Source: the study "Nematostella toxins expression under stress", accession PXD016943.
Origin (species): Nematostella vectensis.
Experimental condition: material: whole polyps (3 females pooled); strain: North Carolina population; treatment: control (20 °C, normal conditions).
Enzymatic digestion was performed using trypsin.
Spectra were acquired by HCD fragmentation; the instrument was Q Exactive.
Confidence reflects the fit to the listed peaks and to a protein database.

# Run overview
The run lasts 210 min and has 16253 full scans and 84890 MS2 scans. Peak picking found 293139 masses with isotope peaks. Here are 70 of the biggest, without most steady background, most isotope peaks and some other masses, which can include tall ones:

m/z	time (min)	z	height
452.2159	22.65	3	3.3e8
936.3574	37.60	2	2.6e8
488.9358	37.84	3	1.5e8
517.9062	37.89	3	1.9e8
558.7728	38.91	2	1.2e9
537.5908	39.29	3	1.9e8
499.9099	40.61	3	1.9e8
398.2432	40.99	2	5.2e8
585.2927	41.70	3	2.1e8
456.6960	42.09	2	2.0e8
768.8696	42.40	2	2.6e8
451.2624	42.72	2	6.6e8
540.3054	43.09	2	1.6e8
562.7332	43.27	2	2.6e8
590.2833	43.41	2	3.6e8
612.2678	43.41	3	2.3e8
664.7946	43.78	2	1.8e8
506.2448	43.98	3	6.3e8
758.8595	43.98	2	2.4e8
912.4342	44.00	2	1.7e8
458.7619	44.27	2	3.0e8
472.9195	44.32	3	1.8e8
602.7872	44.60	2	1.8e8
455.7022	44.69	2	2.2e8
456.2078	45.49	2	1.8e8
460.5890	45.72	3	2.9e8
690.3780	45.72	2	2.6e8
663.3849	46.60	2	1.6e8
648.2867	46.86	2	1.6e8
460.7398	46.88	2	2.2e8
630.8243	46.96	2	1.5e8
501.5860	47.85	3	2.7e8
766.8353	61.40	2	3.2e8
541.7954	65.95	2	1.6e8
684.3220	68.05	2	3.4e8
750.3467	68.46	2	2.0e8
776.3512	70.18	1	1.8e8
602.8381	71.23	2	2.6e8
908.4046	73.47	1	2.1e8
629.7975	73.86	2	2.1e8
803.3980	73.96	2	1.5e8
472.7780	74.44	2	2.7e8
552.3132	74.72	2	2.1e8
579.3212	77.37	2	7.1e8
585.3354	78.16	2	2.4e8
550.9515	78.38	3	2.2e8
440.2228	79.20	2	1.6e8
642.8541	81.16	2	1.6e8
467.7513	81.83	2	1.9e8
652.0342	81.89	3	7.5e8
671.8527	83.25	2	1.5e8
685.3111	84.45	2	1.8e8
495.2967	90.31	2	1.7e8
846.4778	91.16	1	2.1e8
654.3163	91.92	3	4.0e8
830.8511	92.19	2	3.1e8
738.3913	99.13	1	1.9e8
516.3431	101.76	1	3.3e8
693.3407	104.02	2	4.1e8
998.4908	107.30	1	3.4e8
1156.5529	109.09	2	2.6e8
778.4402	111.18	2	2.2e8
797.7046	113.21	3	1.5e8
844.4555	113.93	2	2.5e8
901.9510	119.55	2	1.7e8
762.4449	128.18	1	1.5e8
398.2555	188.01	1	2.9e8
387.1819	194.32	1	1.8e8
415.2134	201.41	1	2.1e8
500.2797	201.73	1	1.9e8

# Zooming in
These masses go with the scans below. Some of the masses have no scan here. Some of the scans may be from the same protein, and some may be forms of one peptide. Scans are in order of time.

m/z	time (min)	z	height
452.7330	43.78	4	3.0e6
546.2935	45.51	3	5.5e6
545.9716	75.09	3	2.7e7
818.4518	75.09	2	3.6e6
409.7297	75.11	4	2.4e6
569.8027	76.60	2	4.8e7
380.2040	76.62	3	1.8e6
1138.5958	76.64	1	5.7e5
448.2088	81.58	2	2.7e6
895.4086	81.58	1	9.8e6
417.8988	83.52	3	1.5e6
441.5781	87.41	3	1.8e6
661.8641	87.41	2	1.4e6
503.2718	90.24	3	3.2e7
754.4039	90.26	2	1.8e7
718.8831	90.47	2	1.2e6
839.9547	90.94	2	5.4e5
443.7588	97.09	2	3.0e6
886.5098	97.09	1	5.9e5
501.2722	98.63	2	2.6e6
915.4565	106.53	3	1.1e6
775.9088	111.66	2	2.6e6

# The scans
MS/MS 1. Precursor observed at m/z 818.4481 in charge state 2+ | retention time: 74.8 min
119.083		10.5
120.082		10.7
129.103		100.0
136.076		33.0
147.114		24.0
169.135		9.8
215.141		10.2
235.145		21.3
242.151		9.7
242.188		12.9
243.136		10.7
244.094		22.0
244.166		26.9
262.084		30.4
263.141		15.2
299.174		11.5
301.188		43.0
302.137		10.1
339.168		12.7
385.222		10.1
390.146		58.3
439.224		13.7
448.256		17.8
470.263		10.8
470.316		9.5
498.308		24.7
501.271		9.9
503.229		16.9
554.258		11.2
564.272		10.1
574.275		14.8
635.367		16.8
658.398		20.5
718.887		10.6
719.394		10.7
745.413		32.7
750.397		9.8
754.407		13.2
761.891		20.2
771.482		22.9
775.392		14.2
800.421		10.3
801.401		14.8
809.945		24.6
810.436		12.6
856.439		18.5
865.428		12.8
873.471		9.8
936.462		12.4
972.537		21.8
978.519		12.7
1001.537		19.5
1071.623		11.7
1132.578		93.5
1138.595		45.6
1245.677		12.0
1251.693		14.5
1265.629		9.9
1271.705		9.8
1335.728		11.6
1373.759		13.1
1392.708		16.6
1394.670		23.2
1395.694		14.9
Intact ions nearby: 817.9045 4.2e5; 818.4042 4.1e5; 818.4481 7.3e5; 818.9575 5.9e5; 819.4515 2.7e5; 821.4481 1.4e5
Fragment assignments: immonium F 120.082; y(1)-H2O 129.103; y(1) 147.114; y(2) 244.166; int. NAL 299.174; y(3) 301.188; b(4) 385.222; y(4) 448.256; b(5) 498.308; y(9)++ 501.271; b(6) 635.367; y(6) 658.398; y(13)++ 718.887; y(13)++ isotope 719.394; b(7) 750.397; y(14)++ 754.407; y(7) 771.482; precursor-NH3++ 809.945; b(8) 865.428; b(9) 978.519; y(9) 1001.537; y(10) 1138.595; y(11) 1251.693; b(12) 1335.728
Top candidate: KANALHDDLPLFGPK (probable, 90%)

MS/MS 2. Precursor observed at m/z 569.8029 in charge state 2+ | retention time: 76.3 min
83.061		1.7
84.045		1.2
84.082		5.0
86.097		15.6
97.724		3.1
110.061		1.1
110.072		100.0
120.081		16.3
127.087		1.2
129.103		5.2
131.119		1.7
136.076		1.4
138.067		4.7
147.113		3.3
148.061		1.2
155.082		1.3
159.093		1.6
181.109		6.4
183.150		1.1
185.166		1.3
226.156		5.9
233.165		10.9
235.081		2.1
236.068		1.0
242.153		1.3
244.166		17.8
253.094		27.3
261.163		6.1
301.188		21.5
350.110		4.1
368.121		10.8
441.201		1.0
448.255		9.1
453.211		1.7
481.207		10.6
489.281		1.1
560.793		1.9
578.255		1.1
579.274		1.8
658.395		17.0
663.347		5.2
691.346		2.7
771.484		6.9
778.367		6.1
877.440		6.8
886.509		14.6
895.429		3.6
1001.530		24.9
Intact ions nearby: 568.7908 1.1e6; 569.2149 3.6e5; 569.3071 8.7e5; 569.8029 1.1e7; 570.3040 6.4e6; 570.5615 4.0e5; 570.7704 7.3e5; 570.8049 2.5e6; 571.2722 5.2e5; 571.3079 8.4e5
Against scan 1, the neutral mass is about 497.29 Da lighter. Shared peaks include scan 1's y(1), y(2), y(3), y(4), y(6), y(7) and y(9).
Fragment assignments: immonium K-NH3 84.082; immonium L/I 86.097; immonium H 110.072; immonium F 120.081; int. GP-CO 127.087; y(1)-H2O 129.103; y(1) 147.113; int. GP 155.082; y(2)-H2O 226.156; int. LF-CO 233.165; b(2)-H2O 235.081; y(2) 244.166; b(2) 253.094; int. LF 261.163; y(3) 301.188; b(3)-H2O 350.110; b(3) 368.121; int. DDLP 441.201; y(4) 448.255; a(4) 453.211; b(4) 481.207; precursor-H2O++ 560.793; b(5) 578.255; y(6) 658.395; a(6) 663.347; b(6) 691.346; y(7) 771.484; y(8) 886.509; b(8) 895.429; y(9) 1001.530
Top candidate: HDDLPLFGPK (secure, 99%)

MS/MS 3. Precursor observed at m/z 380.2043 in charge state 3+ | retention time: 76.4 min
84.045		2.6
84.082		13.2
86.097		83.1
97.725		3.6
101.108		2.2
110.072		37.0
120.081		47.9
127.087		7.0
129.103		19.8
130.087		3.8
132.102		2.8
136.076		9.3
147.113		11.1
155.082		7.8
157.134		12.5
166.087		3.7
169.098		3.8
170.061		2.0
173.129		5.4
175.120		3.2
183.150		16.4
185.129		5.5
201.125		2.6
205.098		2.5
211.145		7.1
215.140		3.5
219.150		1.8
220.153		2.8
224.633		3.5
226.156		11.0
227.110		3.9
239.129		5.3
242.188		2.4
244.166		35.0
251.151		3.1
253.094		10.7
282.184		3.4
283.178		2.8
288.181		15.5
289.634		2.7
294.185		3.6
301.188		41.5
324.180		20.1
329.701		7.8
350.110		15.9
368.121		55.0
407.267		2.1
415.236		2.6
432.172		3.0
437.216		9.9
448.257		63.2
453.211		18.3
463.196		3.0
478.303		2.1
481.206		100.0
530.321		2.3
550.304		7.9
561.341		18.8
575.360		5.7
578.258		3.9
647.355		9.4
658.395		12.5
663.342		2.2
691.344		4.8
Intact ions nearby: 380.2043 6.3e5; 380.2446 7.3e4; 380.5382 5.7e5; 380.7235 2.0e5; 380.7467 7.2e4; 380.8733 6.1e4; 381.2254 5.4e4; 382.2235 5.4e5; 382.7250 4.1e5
Same neutral mass as scan 2, in a different charge state and at about the same time. The peaks in common include scan 2's b(4), b(5), b(6), y(1), y(2), y(3), y(4) and y(6).
Fragment assignments: immonium K-NH3 84.082; immonium L/I 86.097; immonium K 101.108; immonium H 110.072; immonium F 120.081; int. GP-CO 127.087; y(1)-H2O 129.103; y(1)-NH3 130.087; y(1) 147.113; int. GP 155.082; int. LP-CO 183.150; int. FG 205.098; int. LP 211.145; y(4)++ 224.633; y(2)-H2O 226.156; y(2) 244.166; b(2) 253.094; y(3)-H2O 283.178; b(5)++ 289.634; y(3) 301.188; y(6)++ 329.701; b(3)-H2O 350.110; b(3) 368.121; int. PLFG 415.236; y(4) 448.257; a(4) 453.211; b(4)-H2O 463.196; b(4) 481.206; y(5) 561.341; b(5) 578.258; y(6) 658.395; b(6) 691.344
Top candidate: HDDLPLFGPK (secure, 99%)

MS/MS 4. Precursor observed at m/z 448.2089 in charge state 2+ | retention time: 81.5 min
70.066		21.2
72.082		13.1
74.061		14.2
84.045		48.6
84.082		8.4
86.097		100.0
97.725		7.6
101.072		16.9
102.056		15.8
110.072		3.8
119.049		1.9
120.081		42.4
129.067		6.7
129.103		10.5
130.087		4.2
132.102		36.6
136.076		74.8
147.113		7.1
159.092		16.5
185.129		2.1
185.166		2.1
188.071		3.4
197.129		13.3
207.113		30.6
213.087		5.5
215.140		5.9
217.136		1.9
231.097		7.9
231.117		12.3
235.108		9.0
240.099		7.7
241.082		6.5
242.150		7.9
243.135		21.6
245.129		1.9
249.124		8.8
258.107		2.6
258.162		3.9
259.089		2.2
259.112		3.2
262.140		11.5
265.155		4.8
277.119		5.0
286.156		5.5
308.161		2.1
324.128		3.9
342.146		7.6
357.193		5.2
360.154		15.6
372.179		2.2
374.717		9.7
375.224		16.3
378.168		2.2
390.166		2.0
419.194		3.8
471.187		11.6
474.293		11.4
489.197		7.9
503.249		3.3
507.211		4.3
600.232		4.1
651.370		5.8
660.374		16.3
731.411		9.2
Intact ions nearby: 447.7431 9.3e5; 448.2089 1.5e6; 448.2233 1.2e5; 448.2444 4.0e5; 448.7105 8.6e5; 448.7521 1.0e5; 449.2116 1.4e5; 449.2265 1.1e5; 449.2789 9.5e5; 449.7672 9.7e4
Fragment assignments: immonium T 74.061; immonium E-H2O 84.045; immonium L/I 86.097; immonium Q 101.072; a(1) 102.056; immonium F 120.081; y(1) 132.102; y(2)-H2O 242.150; y(2)-NH3 243.135; a(2) 249.124; b(2)-H2O 259.112; b(2) 277.119; b(3)-H2O 360.154; y(3)-NH3 372.179; b(3) 378.168; b(4)-H2O 489.197; b(4) 507.211
Top candidate: EFTEEQL (probable, 85%)

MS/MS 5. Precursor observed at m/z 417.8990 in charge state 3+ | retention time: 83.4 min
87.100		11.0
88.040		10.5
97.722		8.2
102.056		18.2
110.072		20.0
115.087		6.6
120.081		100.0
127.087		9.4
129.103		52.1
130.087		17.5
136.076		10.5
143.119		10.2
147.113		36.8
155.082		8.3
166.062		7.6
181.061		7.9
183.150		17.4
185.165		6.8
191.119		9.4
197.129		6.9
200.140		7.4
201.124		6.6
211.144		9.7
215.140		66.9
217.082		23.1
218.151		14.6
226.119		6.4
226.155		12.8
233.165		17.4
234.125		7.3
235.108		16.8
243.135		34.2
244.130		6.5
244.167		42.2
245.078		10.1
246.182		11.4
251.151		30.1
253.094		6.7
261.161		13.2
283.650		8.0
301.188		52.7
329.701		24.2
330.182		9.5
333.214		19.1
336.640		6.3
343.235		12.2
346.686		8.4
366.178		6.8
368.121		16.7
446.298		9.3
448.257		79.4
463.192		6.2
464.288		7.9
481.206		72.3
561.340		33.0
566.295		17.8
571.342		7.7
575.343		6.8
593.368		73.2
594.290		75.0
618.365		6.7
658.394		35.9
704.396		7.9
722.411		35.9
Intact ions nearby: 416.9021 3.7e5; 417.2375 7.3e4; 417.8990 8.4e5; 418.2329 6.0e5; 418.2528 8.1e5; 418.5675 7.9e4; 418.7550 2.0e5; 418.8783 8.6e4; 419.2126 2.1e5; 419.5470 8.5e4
Relative to scan 2, the neutral mass is about 113.08 Da heavier. The peaks in common include that scan's y(1), y(2), y(3), y(4) and y(6). Moved by the same mass: that scan's b(2) to 366.178 (b(3) here), b(3) to 481.206 (b(4) here), b(4) to 594.290 (b(5) here).
Fragment assignments: immonium D 88.040; immonium H 110.072; immonium F 120.081; int. GP-CO 127.087; y(1)-H2O 129.103; y(1)-NH3 130.087; y(1) 147.113; int. GP 155.082; int. LP-CO 183.150; int. LP 211.144; y(2)-H2O 226.155; int. LF-CO 233.165; y(2) 244.167; b(2) 251.151; int. HD 253.094; int. LF 261.161; y(3) 301.188; y(6)++ 329.701; b(3) 366.178; int. HDD 368.121; y(4) 448.257; b(4)-H2O 463.192; b(4) 481.206; y(5) 561.340; a(5) 566.295; b(5) 594.290; y(6) 658.394
Top candidate: LHDDLPLFGPK (secure, 99%)

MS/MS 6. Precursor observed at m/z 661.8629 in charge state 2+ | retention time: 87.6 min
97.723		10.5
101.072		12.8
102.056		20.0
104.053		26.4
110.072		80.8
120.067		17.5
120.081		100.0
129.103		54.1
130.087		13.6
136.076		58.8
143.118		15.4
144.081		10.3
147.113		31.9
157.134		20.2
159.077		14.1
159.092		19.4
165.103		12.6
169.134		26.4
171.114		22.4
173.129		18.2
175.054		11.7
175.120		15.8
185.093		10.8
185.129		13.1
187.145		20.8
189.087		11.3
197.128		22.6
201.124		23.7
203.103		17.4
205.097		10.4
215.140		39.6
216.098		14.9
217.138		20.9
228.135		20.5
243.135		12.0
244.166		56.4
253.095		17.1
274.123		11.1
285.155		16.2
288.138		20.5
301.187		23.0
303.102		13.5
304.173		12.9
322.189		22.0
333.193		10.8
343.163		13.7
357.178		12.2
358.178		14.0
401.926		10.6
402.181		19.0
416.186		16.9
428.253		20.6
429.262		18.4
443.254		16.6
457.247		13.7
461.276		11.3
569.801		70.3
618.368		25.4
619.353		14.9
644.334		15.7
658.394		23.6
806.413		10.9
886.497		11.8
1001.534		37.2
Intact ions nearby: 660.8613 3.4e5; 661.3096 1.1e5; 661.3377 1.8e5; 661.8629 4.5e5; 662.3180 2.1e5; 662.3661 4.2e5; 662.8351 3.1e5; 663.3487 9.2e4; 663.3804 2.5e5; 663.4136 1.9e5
Relative to scan 5, this peptide measures about 71.04 Da heavier. Recurring here: that scan's y(1), y(2), y(3) and y(6). Moved by the same mass: that scan's b(2) to 322.189 (b(3) here).
Fragment assignments: immonium H 110.072; immonium F 120.081; y(1)-H2O 129.103; y(1)-NH3 130.087; y(1) 147.113; a(2) 157.134; b(2) 185.129; y(2) 244.166; y(3) 301.187; b(3) 322.189; y(10)++ 569.801; y(6) 658.394; y(9) 1001.534
Top candidate: ALHDDLPLFGPK (secure, 99%)

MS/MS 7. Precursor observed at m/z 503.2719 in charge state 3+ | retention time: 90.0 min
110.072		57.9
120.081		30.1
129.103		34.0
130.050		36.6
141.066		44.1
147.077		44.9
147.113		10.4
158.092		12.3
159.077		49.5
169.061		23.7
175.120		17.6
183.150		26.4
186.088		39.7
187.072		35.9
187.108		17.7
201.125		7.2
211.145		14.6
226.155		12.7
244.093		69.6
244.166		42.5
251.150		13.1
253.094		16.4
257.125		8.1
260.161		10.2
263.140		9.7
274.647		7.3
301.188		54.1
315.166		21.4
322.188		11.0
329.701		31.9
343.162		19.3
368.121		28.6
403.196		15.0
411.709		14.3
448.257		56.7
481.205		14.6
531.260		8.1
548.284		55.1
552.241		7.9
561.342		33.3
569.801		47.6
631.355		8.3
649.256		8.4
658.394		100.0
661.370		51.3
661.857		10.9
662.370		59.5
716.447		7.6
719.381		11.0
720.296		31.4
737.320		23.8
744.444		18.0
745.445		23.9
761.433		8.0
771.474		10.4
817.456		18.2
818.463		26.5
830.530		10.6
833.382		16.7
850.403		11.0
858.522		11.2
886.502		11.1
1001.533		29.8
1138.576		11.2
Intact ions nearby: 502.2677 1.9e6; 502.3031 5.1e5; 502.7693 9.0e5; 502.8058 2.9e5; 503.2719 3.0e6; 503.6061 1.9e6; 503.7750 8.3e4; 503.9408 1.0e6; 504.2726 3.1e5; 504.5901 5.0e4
Against scan 1, the neutral mass is about 128.09 Da lighter. Recurring here: that scan's y(1), y(2), y(3), y(4), y(6), y(7) and y(9).
Fragment assignments: immonium H 110.072; immonium F 120.081; y(1)-H2O 129.103; y(1) 147.113; a(2) 158.092; b(2)-NH3 169.061; int. LP-CO 183.150; b(2) 186.088; int. LP 211.145; y(2)-H2O 226.155; y(2) 244.166; int. LH 251.150; int. HD 253.094; b(3) 257.125; y(3) 301.188; int. ALH 322.188; y(6)++ 329.701; int. HDD 368.121; y(4) 448.257; int. LHDD 481.205; y(5) 561.342; y(10)++ 569.801; y(6) 658.394; y(12)++ 661.857; b(7)-NH3 720.296; b(7) 737.320; y(7) 771.474; b(8)-NH3 833.382; b(8) 850.403; y(8) 886.502; y(9) 1001.533
Top candidate: ANALHDDLPLFGPK (secure, 99%)

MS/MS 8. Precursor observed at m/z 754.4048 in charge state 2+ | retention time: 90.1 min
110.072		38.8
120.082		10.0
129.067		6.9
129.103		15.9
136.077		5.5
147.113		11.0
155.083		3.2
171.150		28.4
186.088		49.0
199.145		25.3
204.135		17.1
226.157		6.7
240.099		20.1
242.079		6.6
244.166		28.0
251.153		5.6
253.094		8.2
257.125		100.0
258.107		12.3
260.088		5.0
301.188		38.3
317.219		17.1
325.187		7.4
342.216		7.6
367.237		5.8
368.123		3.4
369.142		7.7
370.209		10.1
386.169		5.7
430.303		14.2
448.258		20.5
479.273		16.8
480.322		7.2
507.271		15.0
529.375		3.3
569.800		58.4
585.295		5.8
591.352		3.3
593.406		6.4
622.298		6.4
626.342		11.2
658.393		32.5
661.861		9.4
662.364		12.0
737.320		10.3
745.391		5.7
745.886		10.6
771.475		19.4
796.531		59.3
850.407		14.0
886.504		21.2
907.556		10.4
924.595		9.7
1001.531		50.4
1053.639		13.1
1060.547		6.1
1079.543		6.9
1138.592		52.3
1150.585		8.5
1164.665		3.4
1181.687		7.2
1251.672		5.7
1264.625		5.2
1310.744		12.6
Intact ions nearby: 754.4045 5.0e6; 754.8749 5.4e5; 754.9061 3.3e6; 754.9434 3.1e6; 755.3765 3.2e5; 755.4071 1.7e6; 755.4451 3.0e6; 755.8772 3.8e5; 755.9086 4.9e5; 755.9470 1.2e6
The same neutral mass as scan 7, at another charge and at about the same time. The peaks in common include scan 7's y(3), y(4), y(6), y(7), y(8), y(9), y(10)++ and y(12)++.
Fragment assignments: immonium H 110.072; immonium F 120.082; y(1)-H2O 129.103; y(1) 147.113; int. GP 155.083; b(2) 186.088; y(2)-H2O 226.157; b(3)-NH3 240.099; y(2) 244.166; int. LH 251.153; int. HD 253.094; b(3) 257.125; y(3) 301.188; a(4) 342.216; int. HDD 368.123; b(4) 370.209; y(4) 448.258; a(5) 479.273; b(5) 507.271; y(10)++ 569.800; b(6) 622.298; y(11)++ 626.342; y(6) 658.393; y(12)++ 661.861; y(12)++ isotope 662.364; b(7) 737.320; precursor-H2O++ 745.391; precursor-NH3++ 745.886; y(7) 771.475; b(8) 850.407; y(8) 886.504; y(9) 1001.531; b(10) 1060.547; y(10) 1138.592; y(11) 1251.672; b(12) 1264.625
Top candidate: ANALHDDLPLFGPK (secure, 99%)
Likely co-fragmented peptide: VVEQEQPGLVILGK, charge 2, m/z 754.94; its peaks: b(2) 199.145; y(2) 204.135; y(3) 317.219; y(4) 430.303; y(5) 529.375; y(8) 796.531; y(9) 924.595; y(10) 1053.639; y(11) 1181.687

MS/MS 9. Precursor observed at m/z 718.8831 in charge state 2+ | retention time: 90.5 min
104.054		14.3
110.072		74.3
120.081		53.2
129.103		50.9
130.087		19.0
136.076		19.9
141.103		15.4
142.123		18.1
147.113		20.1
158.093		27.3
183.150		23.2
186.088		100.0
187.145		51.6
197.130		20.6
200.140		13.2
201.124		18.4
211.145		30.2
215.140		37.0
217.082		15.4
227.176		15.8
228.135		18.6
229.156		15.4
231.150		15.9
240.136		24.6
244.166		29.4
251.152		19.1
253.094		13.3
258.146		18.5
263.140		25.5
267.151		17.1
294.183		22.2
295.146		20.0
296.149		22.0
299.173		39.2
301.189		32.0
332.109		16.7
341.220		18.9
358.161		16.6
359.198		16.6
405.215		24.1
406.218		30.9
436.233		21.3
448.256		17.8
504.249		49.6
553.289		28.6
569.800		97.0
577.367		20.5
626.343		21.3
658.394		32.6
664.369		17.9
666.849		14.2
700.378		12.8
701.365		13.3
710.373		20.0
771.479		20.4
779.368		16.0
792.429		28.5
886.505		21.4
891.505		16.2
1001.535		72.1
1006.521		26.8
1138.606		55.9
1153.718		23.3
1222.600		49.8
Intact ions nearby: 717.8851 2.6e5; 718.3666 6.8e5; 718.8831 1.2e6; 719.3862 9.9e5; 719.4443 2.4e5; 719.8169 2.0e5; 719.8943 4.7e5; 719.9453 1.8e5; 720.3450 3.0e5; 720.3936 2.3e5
Compared with scan 7, the neutral mass is about 71.04 Da lighter. The peaks in common include that scan's y(2), y(3), y(4), y(6), y(7), y(8), y(9) and y(10)++. Shifted by that mass, divided by the ion's charge: scan 7's b(3) to 186.088 (b(2) here), b(8) to 779.368 (b(7) here), y(12)++ to 626.343 (y(11)++ here).
Fragment assignments: immonium H 110.072; immonium F 120.081; y(1)-H2O 129.103; y(1)-NH3 130.087; y(1) 147.113; a(2) 158.093; int. LP-CO 183.150; b(2) 186.088; int. LP 211.145; y(2) 244.166; int. LH 251.152; int. HD 253.094; b(3) 299.173; y(3) 301.189; b(4) 436.233; y(4) 448.256; y(10)++ 569.800; y(11)++ 626.343; y(6) 658.394; precursor-NH3++ 710.373; y(7) 771.479; b(7) 779.368; y(8) 886.505; y(9) 1001.535
Top candidate: NALHDDLPLFGPK (secure, 99%)

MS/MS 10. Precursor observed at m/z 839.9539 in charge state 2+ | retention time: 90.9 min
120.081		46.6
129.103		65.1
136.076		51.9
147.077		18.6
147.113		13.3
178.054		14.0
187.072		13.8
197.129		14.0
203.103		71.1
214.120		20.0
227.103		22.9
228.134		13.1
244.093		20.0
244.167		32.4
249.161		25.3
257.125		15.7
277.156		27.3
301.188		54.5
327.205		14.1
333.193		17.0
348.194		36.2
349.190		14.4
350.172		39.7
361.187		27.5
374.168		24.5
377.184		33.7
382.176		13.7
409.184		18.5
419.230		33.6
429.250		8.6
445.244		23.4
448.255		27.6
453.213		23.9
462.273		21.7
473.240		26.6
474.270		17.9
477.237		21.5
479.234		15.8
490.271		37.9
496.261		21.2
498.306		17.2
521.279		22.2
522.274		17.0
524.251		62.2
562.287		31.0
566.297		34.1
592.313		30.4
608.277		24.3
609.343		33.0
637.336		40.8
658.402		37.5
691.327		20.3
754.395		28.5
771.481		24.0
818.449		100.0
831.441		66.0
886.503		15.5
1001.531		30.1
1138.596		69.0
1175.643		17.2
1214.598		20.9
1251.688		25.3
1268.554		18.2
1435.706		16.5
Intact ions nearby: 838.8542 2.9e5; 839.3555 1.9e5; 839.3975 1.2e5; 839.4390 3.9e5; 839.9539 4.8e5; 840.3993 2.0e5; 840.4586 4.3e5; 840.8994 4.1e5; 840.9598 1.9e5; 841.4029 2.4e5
Fragment assignments: immonium F 120.081; y(1)-H2O 129.103; y(1) 147.113; y(2) 244.167; int. ANA 257.125; y(3) 301.188; y(4) 448.255; y(6) 658.402; y(14)++ 754.395; y(7) 771.481; precursor-NH3++ 831.441; y(8) 886.503; y(9) 1001.531; y(10) 1138.596; b(11)-NH3 1214.598; y(11) 1251.688; b(13) 1435.706
Top candidate: [Carbamyl]-KANALHDDLPLFGPK (uncertain, 45%); alternatively K[Carbamyl]ANALHDDLPLFGPK (outside chance, 20%)
The site of the modification is ambiguous.

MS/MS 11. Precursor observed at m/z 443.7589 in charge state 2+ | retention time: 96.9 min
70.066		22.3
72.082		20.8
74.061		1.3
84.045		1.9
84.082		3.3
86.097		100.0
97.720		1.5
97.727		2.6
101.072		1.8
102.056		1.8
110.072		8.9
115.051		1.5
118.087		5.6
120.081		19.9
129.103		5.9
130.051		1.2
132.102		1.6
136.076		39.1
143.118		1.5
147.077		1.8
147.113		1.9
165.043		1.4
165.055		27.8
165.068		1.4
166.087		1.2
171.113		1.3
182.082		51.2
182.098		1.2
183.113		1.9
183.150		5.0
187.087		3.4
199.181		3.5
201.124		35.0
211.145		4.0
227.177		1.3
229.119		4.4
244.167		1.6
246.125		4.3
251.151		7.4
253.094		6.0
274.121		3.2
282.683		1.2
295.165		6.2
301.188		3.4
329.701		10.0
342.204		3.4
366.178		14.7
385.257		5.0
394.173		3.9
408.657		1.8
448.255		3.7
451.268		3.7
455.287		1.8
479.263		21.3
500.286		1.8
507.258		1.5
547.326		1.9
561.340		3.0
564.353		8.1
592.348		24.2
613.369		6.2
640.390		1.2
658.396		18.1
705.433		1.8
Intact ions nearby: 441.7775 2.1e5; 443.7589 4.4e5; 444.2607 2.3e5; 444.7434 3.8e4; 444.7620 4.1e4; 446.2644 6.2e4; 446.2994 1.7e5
Against scan 3, the neutral mass is about 252.09 Da lighter. Shared peaks include scan 3's y(1), y(2), y(3), y(4), y(5), y(6) and y(6)++. Moved by the same mass: that scan's b(4) to 229.119 (b(2) here).
Fragment assignments: immonium P 70.066; immonium K-NH3 84.082; immonium L/I 86.097; immonium F 120.081; y(1)-H2O 129.103; y(1) 147.113; a(2) 201.124; b(2) 229.119; y(2) 244.167; y(3) 301.188; y(6)++ 329.701; y(4) 448.255; y(5) 561.340; y(6) 658.396
Top candidate: DLPLFGPK (probable, 90%)

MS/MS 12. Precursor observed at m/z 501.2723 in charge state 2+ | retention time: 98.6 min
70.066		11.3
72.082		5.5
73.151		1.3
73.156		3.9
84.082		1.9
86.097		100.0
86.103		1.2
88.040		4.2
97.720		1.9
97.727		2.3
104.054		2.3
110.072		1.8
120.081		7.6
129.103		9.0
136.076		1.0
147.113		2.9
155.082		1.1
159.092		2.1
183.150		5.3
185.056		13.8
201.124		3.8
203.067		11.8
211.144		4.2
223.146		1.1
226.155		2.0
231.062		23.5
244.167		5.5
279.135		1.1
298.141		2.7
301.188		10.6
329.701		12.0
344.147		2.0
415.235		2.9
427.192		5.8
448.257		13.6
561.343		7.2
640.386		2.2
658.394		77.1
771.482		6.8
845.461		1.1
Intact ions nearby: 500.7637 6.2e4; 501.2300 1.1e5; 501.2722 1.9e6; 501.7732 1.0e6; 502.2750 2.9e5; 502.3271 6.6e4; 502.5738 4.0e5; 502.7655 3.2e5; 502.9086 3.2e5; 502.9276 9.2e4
Relative to scan 11, this peptide measures about 115.03 Da heavier. Recurring here: scan 11's y(1), y(2), y(3), y(4), y(5), y(6) and y(6)++. Moved by the same mass: that scan's b(2) to 344.147 (b(3) here).
Fragment assignments: immonium P 70.066; immonium K-NH3 84.082; immonium L/I 86.097; a(1) 88.040; immonium F 120.081; y(1)-H2O 129.103; y(1) 147.113; int. GP 155.082; int. LP-CO 183.150; a(2) 203.067; int. LP 211.144; y(2)-H2O 226.155; b(2) 231.062; y(2) 244.167; y(3) 301.188; y(6)++ 329.701; b(3) 344.147; int. PLFG 415.235; y(4) 448.257; y(5) 561.343; y(6) 658.394; y(7) 771.482
Top candidate: DDLPLFGPK (secure, 99%)

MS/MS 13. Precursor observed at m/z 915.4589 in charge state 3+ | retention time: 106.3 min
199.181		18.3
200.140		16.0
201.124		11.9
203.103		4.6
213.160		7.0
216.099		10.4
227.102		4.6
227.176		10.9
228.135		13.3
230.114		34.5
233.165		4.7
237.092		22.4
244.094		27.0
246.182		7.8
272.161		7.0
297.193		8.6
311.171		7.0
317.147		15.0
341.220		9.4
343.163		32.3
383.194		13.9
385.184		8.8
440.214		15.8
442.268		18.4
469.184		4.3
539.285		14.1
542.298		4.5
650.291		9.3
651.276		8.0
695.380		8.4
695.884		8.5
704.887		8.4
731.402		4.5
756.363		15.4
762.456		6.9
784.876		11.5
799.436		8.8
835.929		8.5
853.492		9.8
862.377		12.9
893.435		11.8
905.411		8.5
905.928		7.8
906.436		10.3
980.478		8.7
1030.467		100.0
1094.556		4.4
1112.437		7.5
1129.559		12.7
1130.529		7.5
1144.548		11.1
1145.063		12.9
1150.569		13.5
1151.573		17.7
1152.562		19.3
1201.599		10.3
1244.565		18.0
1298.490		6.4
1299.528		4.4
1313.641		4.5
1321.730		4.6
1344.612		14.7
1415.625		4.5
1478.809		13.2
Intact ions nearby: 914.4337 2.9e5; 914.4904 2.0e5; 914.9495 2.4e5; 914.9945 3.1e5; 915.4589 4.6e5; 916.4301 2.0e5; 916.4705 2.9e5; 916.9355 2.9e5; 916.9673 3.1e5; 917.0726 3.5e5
Fragment assignments: a(2) 216.099; b(2) 244.094; b(3) 343.163; y(16)++ 893.435; y(8) 905.411; y(18)++ 980.478; y(21)++ 1144.548; y(12) 1344.612; b(14)-H2O 1478.809
Top candidate: NEVLSQLSSLAEKPVDQPC[Carbamidomethyl]MEGGVR selected as M+1 (favoured, 80%); alternatively NEVLSQ[Deamidated]LSSLAEKPVDQPC[Carbamidomethyl]MEGGVR (outside chance, 5%)
Either deamidation, or the instrument picked a heavier isotope.

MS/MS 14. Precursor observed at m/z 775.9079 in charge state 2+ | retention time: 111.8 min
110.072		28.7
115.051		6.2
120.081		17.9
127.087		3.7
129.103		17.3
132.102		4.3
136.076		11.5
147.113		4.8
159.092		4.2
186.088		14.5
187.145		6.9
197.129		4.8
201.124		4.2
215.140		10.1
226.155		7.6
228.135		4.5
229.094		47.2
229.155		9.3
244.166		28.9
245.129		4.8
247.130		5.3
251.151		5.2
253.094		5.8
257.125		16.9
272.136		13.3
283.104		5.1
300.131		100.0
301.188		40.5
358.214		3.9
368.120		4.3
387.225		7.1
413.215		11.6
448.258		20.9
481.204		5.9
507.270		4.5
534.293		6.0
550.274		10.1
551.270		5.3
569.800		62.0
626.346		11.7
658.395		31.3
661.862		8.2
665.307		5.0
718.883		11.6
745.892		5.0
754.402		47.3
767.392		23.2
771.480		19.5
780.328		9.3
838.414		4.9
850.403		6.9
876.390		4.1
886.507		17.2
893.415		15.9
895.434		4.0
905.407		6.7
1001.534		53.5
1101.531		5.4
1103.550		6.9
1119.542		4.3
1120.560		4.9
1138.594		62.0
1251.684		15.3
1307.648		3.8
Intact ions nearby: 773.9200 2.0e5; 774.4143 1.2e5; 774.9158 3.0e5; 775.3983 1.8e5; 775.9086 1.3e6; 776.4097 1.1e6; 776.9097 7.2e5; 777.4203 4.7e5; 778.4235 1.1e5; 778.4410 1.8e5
Against scan 8, the neutral mass is about 43.01 Da heavier. Shared peaks include that scan's y(7), y(8), y(9), y(10), y(10)++, y(11), y(11)++ and y(12)++. Moved by the same mass: scan 8's b(2) to 229.094, b(3) to 300.131, b(4) to 413.215, b(5) to 550.274, b(6) to 665.307.
Fragment assignments: immonium H 110.072; b(1) 115.051; immonium F 120.081; y(1)-H2O 129.103; y(1) 147.113; int. NA 186.088; y(2)-H2O 226.155; b(2) 229.094; y(2) 244.166; int. LH 251.151; int. HD 253.094; a(3) 272.136; b(3)-NH3 283.104; b(3) 300.131; y(3) 301.188; int. PLF 358.214; int. HDD 368.120; b(4) 413.215; y(4) 448.258; int. LHDD 481.204; b(5) 550.274; y(10)++ 569.800; y(11)++ 626.346; y(6) 658.395; y(12)++ 661.862; b(6) 665.307; y(13)++ 718.883; precursor-NH3++ 767.392; y(7) 771.480; b(7) 780.328; b(8)-NH3 876.390; y(8) 886.507; b(8) 893.415; y(9) 1001.534; b(10) 1103.550; y(10) 1138.594; y(11) 1251.684; b(12) 1307.648
Top candidate: [Carbamyl]-ANALHDDLPLFGPK (favoured, 80%)

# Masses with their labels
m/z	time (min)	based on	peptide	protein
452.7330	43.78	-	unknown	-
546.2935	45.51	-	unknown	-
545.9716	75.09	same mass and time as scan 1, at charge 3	KANALHDDLPLFGPK	Calponin-homology (CH) domain-containing protein (A7RPE4)
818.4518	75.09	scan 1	KANALHDDLPLFGPK	Calponin-homology (CH) domain-containing protein (A7RPE4)
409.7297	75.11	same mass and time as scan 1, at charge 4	KANALHDDLPLFGPK	Calponin-homology (CH) domain-containing protein (A7RPE4)
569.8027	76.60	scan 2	HDDLPLFGPK	Calponin-homology (CH) domain-containing protein (A7RPE4)
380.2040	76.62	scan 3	HDDLPLFGPK	Calponin-homology (CH) domain-containing protein (A7RPE4)
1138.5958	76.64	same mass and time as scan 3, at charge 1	HDDLPLFGPK	Calponin-homology (CH) domain-containing protein (A7RPE4)
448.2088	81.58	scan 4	EFTEEQL	Calponin-homology (CH) domain-containing protein (A7RPE4)
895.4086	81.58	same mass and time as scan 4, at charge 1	EFTEEQL	Calponin-homology (CH) domain-containing protein (A7RPE4)
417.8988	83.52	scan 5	LHDDLPLFGPK	Calponin-homology (CH) domain-containing protein (A7RPE4)
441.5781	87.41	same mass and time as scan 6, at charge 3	ALHDDLPLFGPK	Calponin-homology (CH) domain-containing protein (A7RPE4)
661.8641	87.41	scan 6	ALHDDLPLFGPK	Calponin-homology (CH) domain-containing protein (A7RPE4)
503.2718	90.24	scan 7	ANALHDDLPLFGPK	Calponin-homology (CH) domain-containing protein (A7RPE4)
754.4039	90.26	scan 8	ANALHDDLPLFGPK	Calponin-homology (CH) domain-containing protein (A7RPE4)
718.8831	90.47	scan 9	NALHDDLPLFGPK	Calponin-homology (CH) domain-containing protein (A7RPE4)
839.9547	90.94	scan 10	[Carbamyl]-KANALHDDLPLFGPK (only a guess)	Calponin-homology (CH) domain-containing protein (A7RPE4), if the peptide is right
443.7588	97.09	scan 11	DLPLFGPK	Calponin-homology (CH) domain-containing protein (A7RPE4)
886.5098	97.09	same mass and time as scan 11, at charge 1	DLPLFGPK	Calponin-homology (CH) domain-containing protein (A7RPE4)
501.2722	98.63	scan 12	DDLPLFGPK	Calponin-homology (CH) domain-containing protein (A7RPE4)
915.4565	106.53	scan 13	NEVLSQLSSLAEKPVDQPC[Carbamidomethyl]MEGGVR selected as M+1 (uncertain)	TLDc domain-containing protein (A7T3A5)
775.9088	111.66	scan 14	[Carbamyl]-ANALHDDLPLFGPK (uncertain)	Calponin-homology (CH) domain-containing protein (A7RPE4), if the peptide is right

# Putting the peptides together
- Scans 1, 2, 3, 4, 5, 6, 7, 8, 9, 11 and 12: 9 peptides of Calponin-homology (CH) domain-containing protein (NEMVEDRAFT_v1g200103, A7RPE4). These scans cover residues 137-151 and 160-166 of its 176 residues. Scans 10 and 14 may belong here too.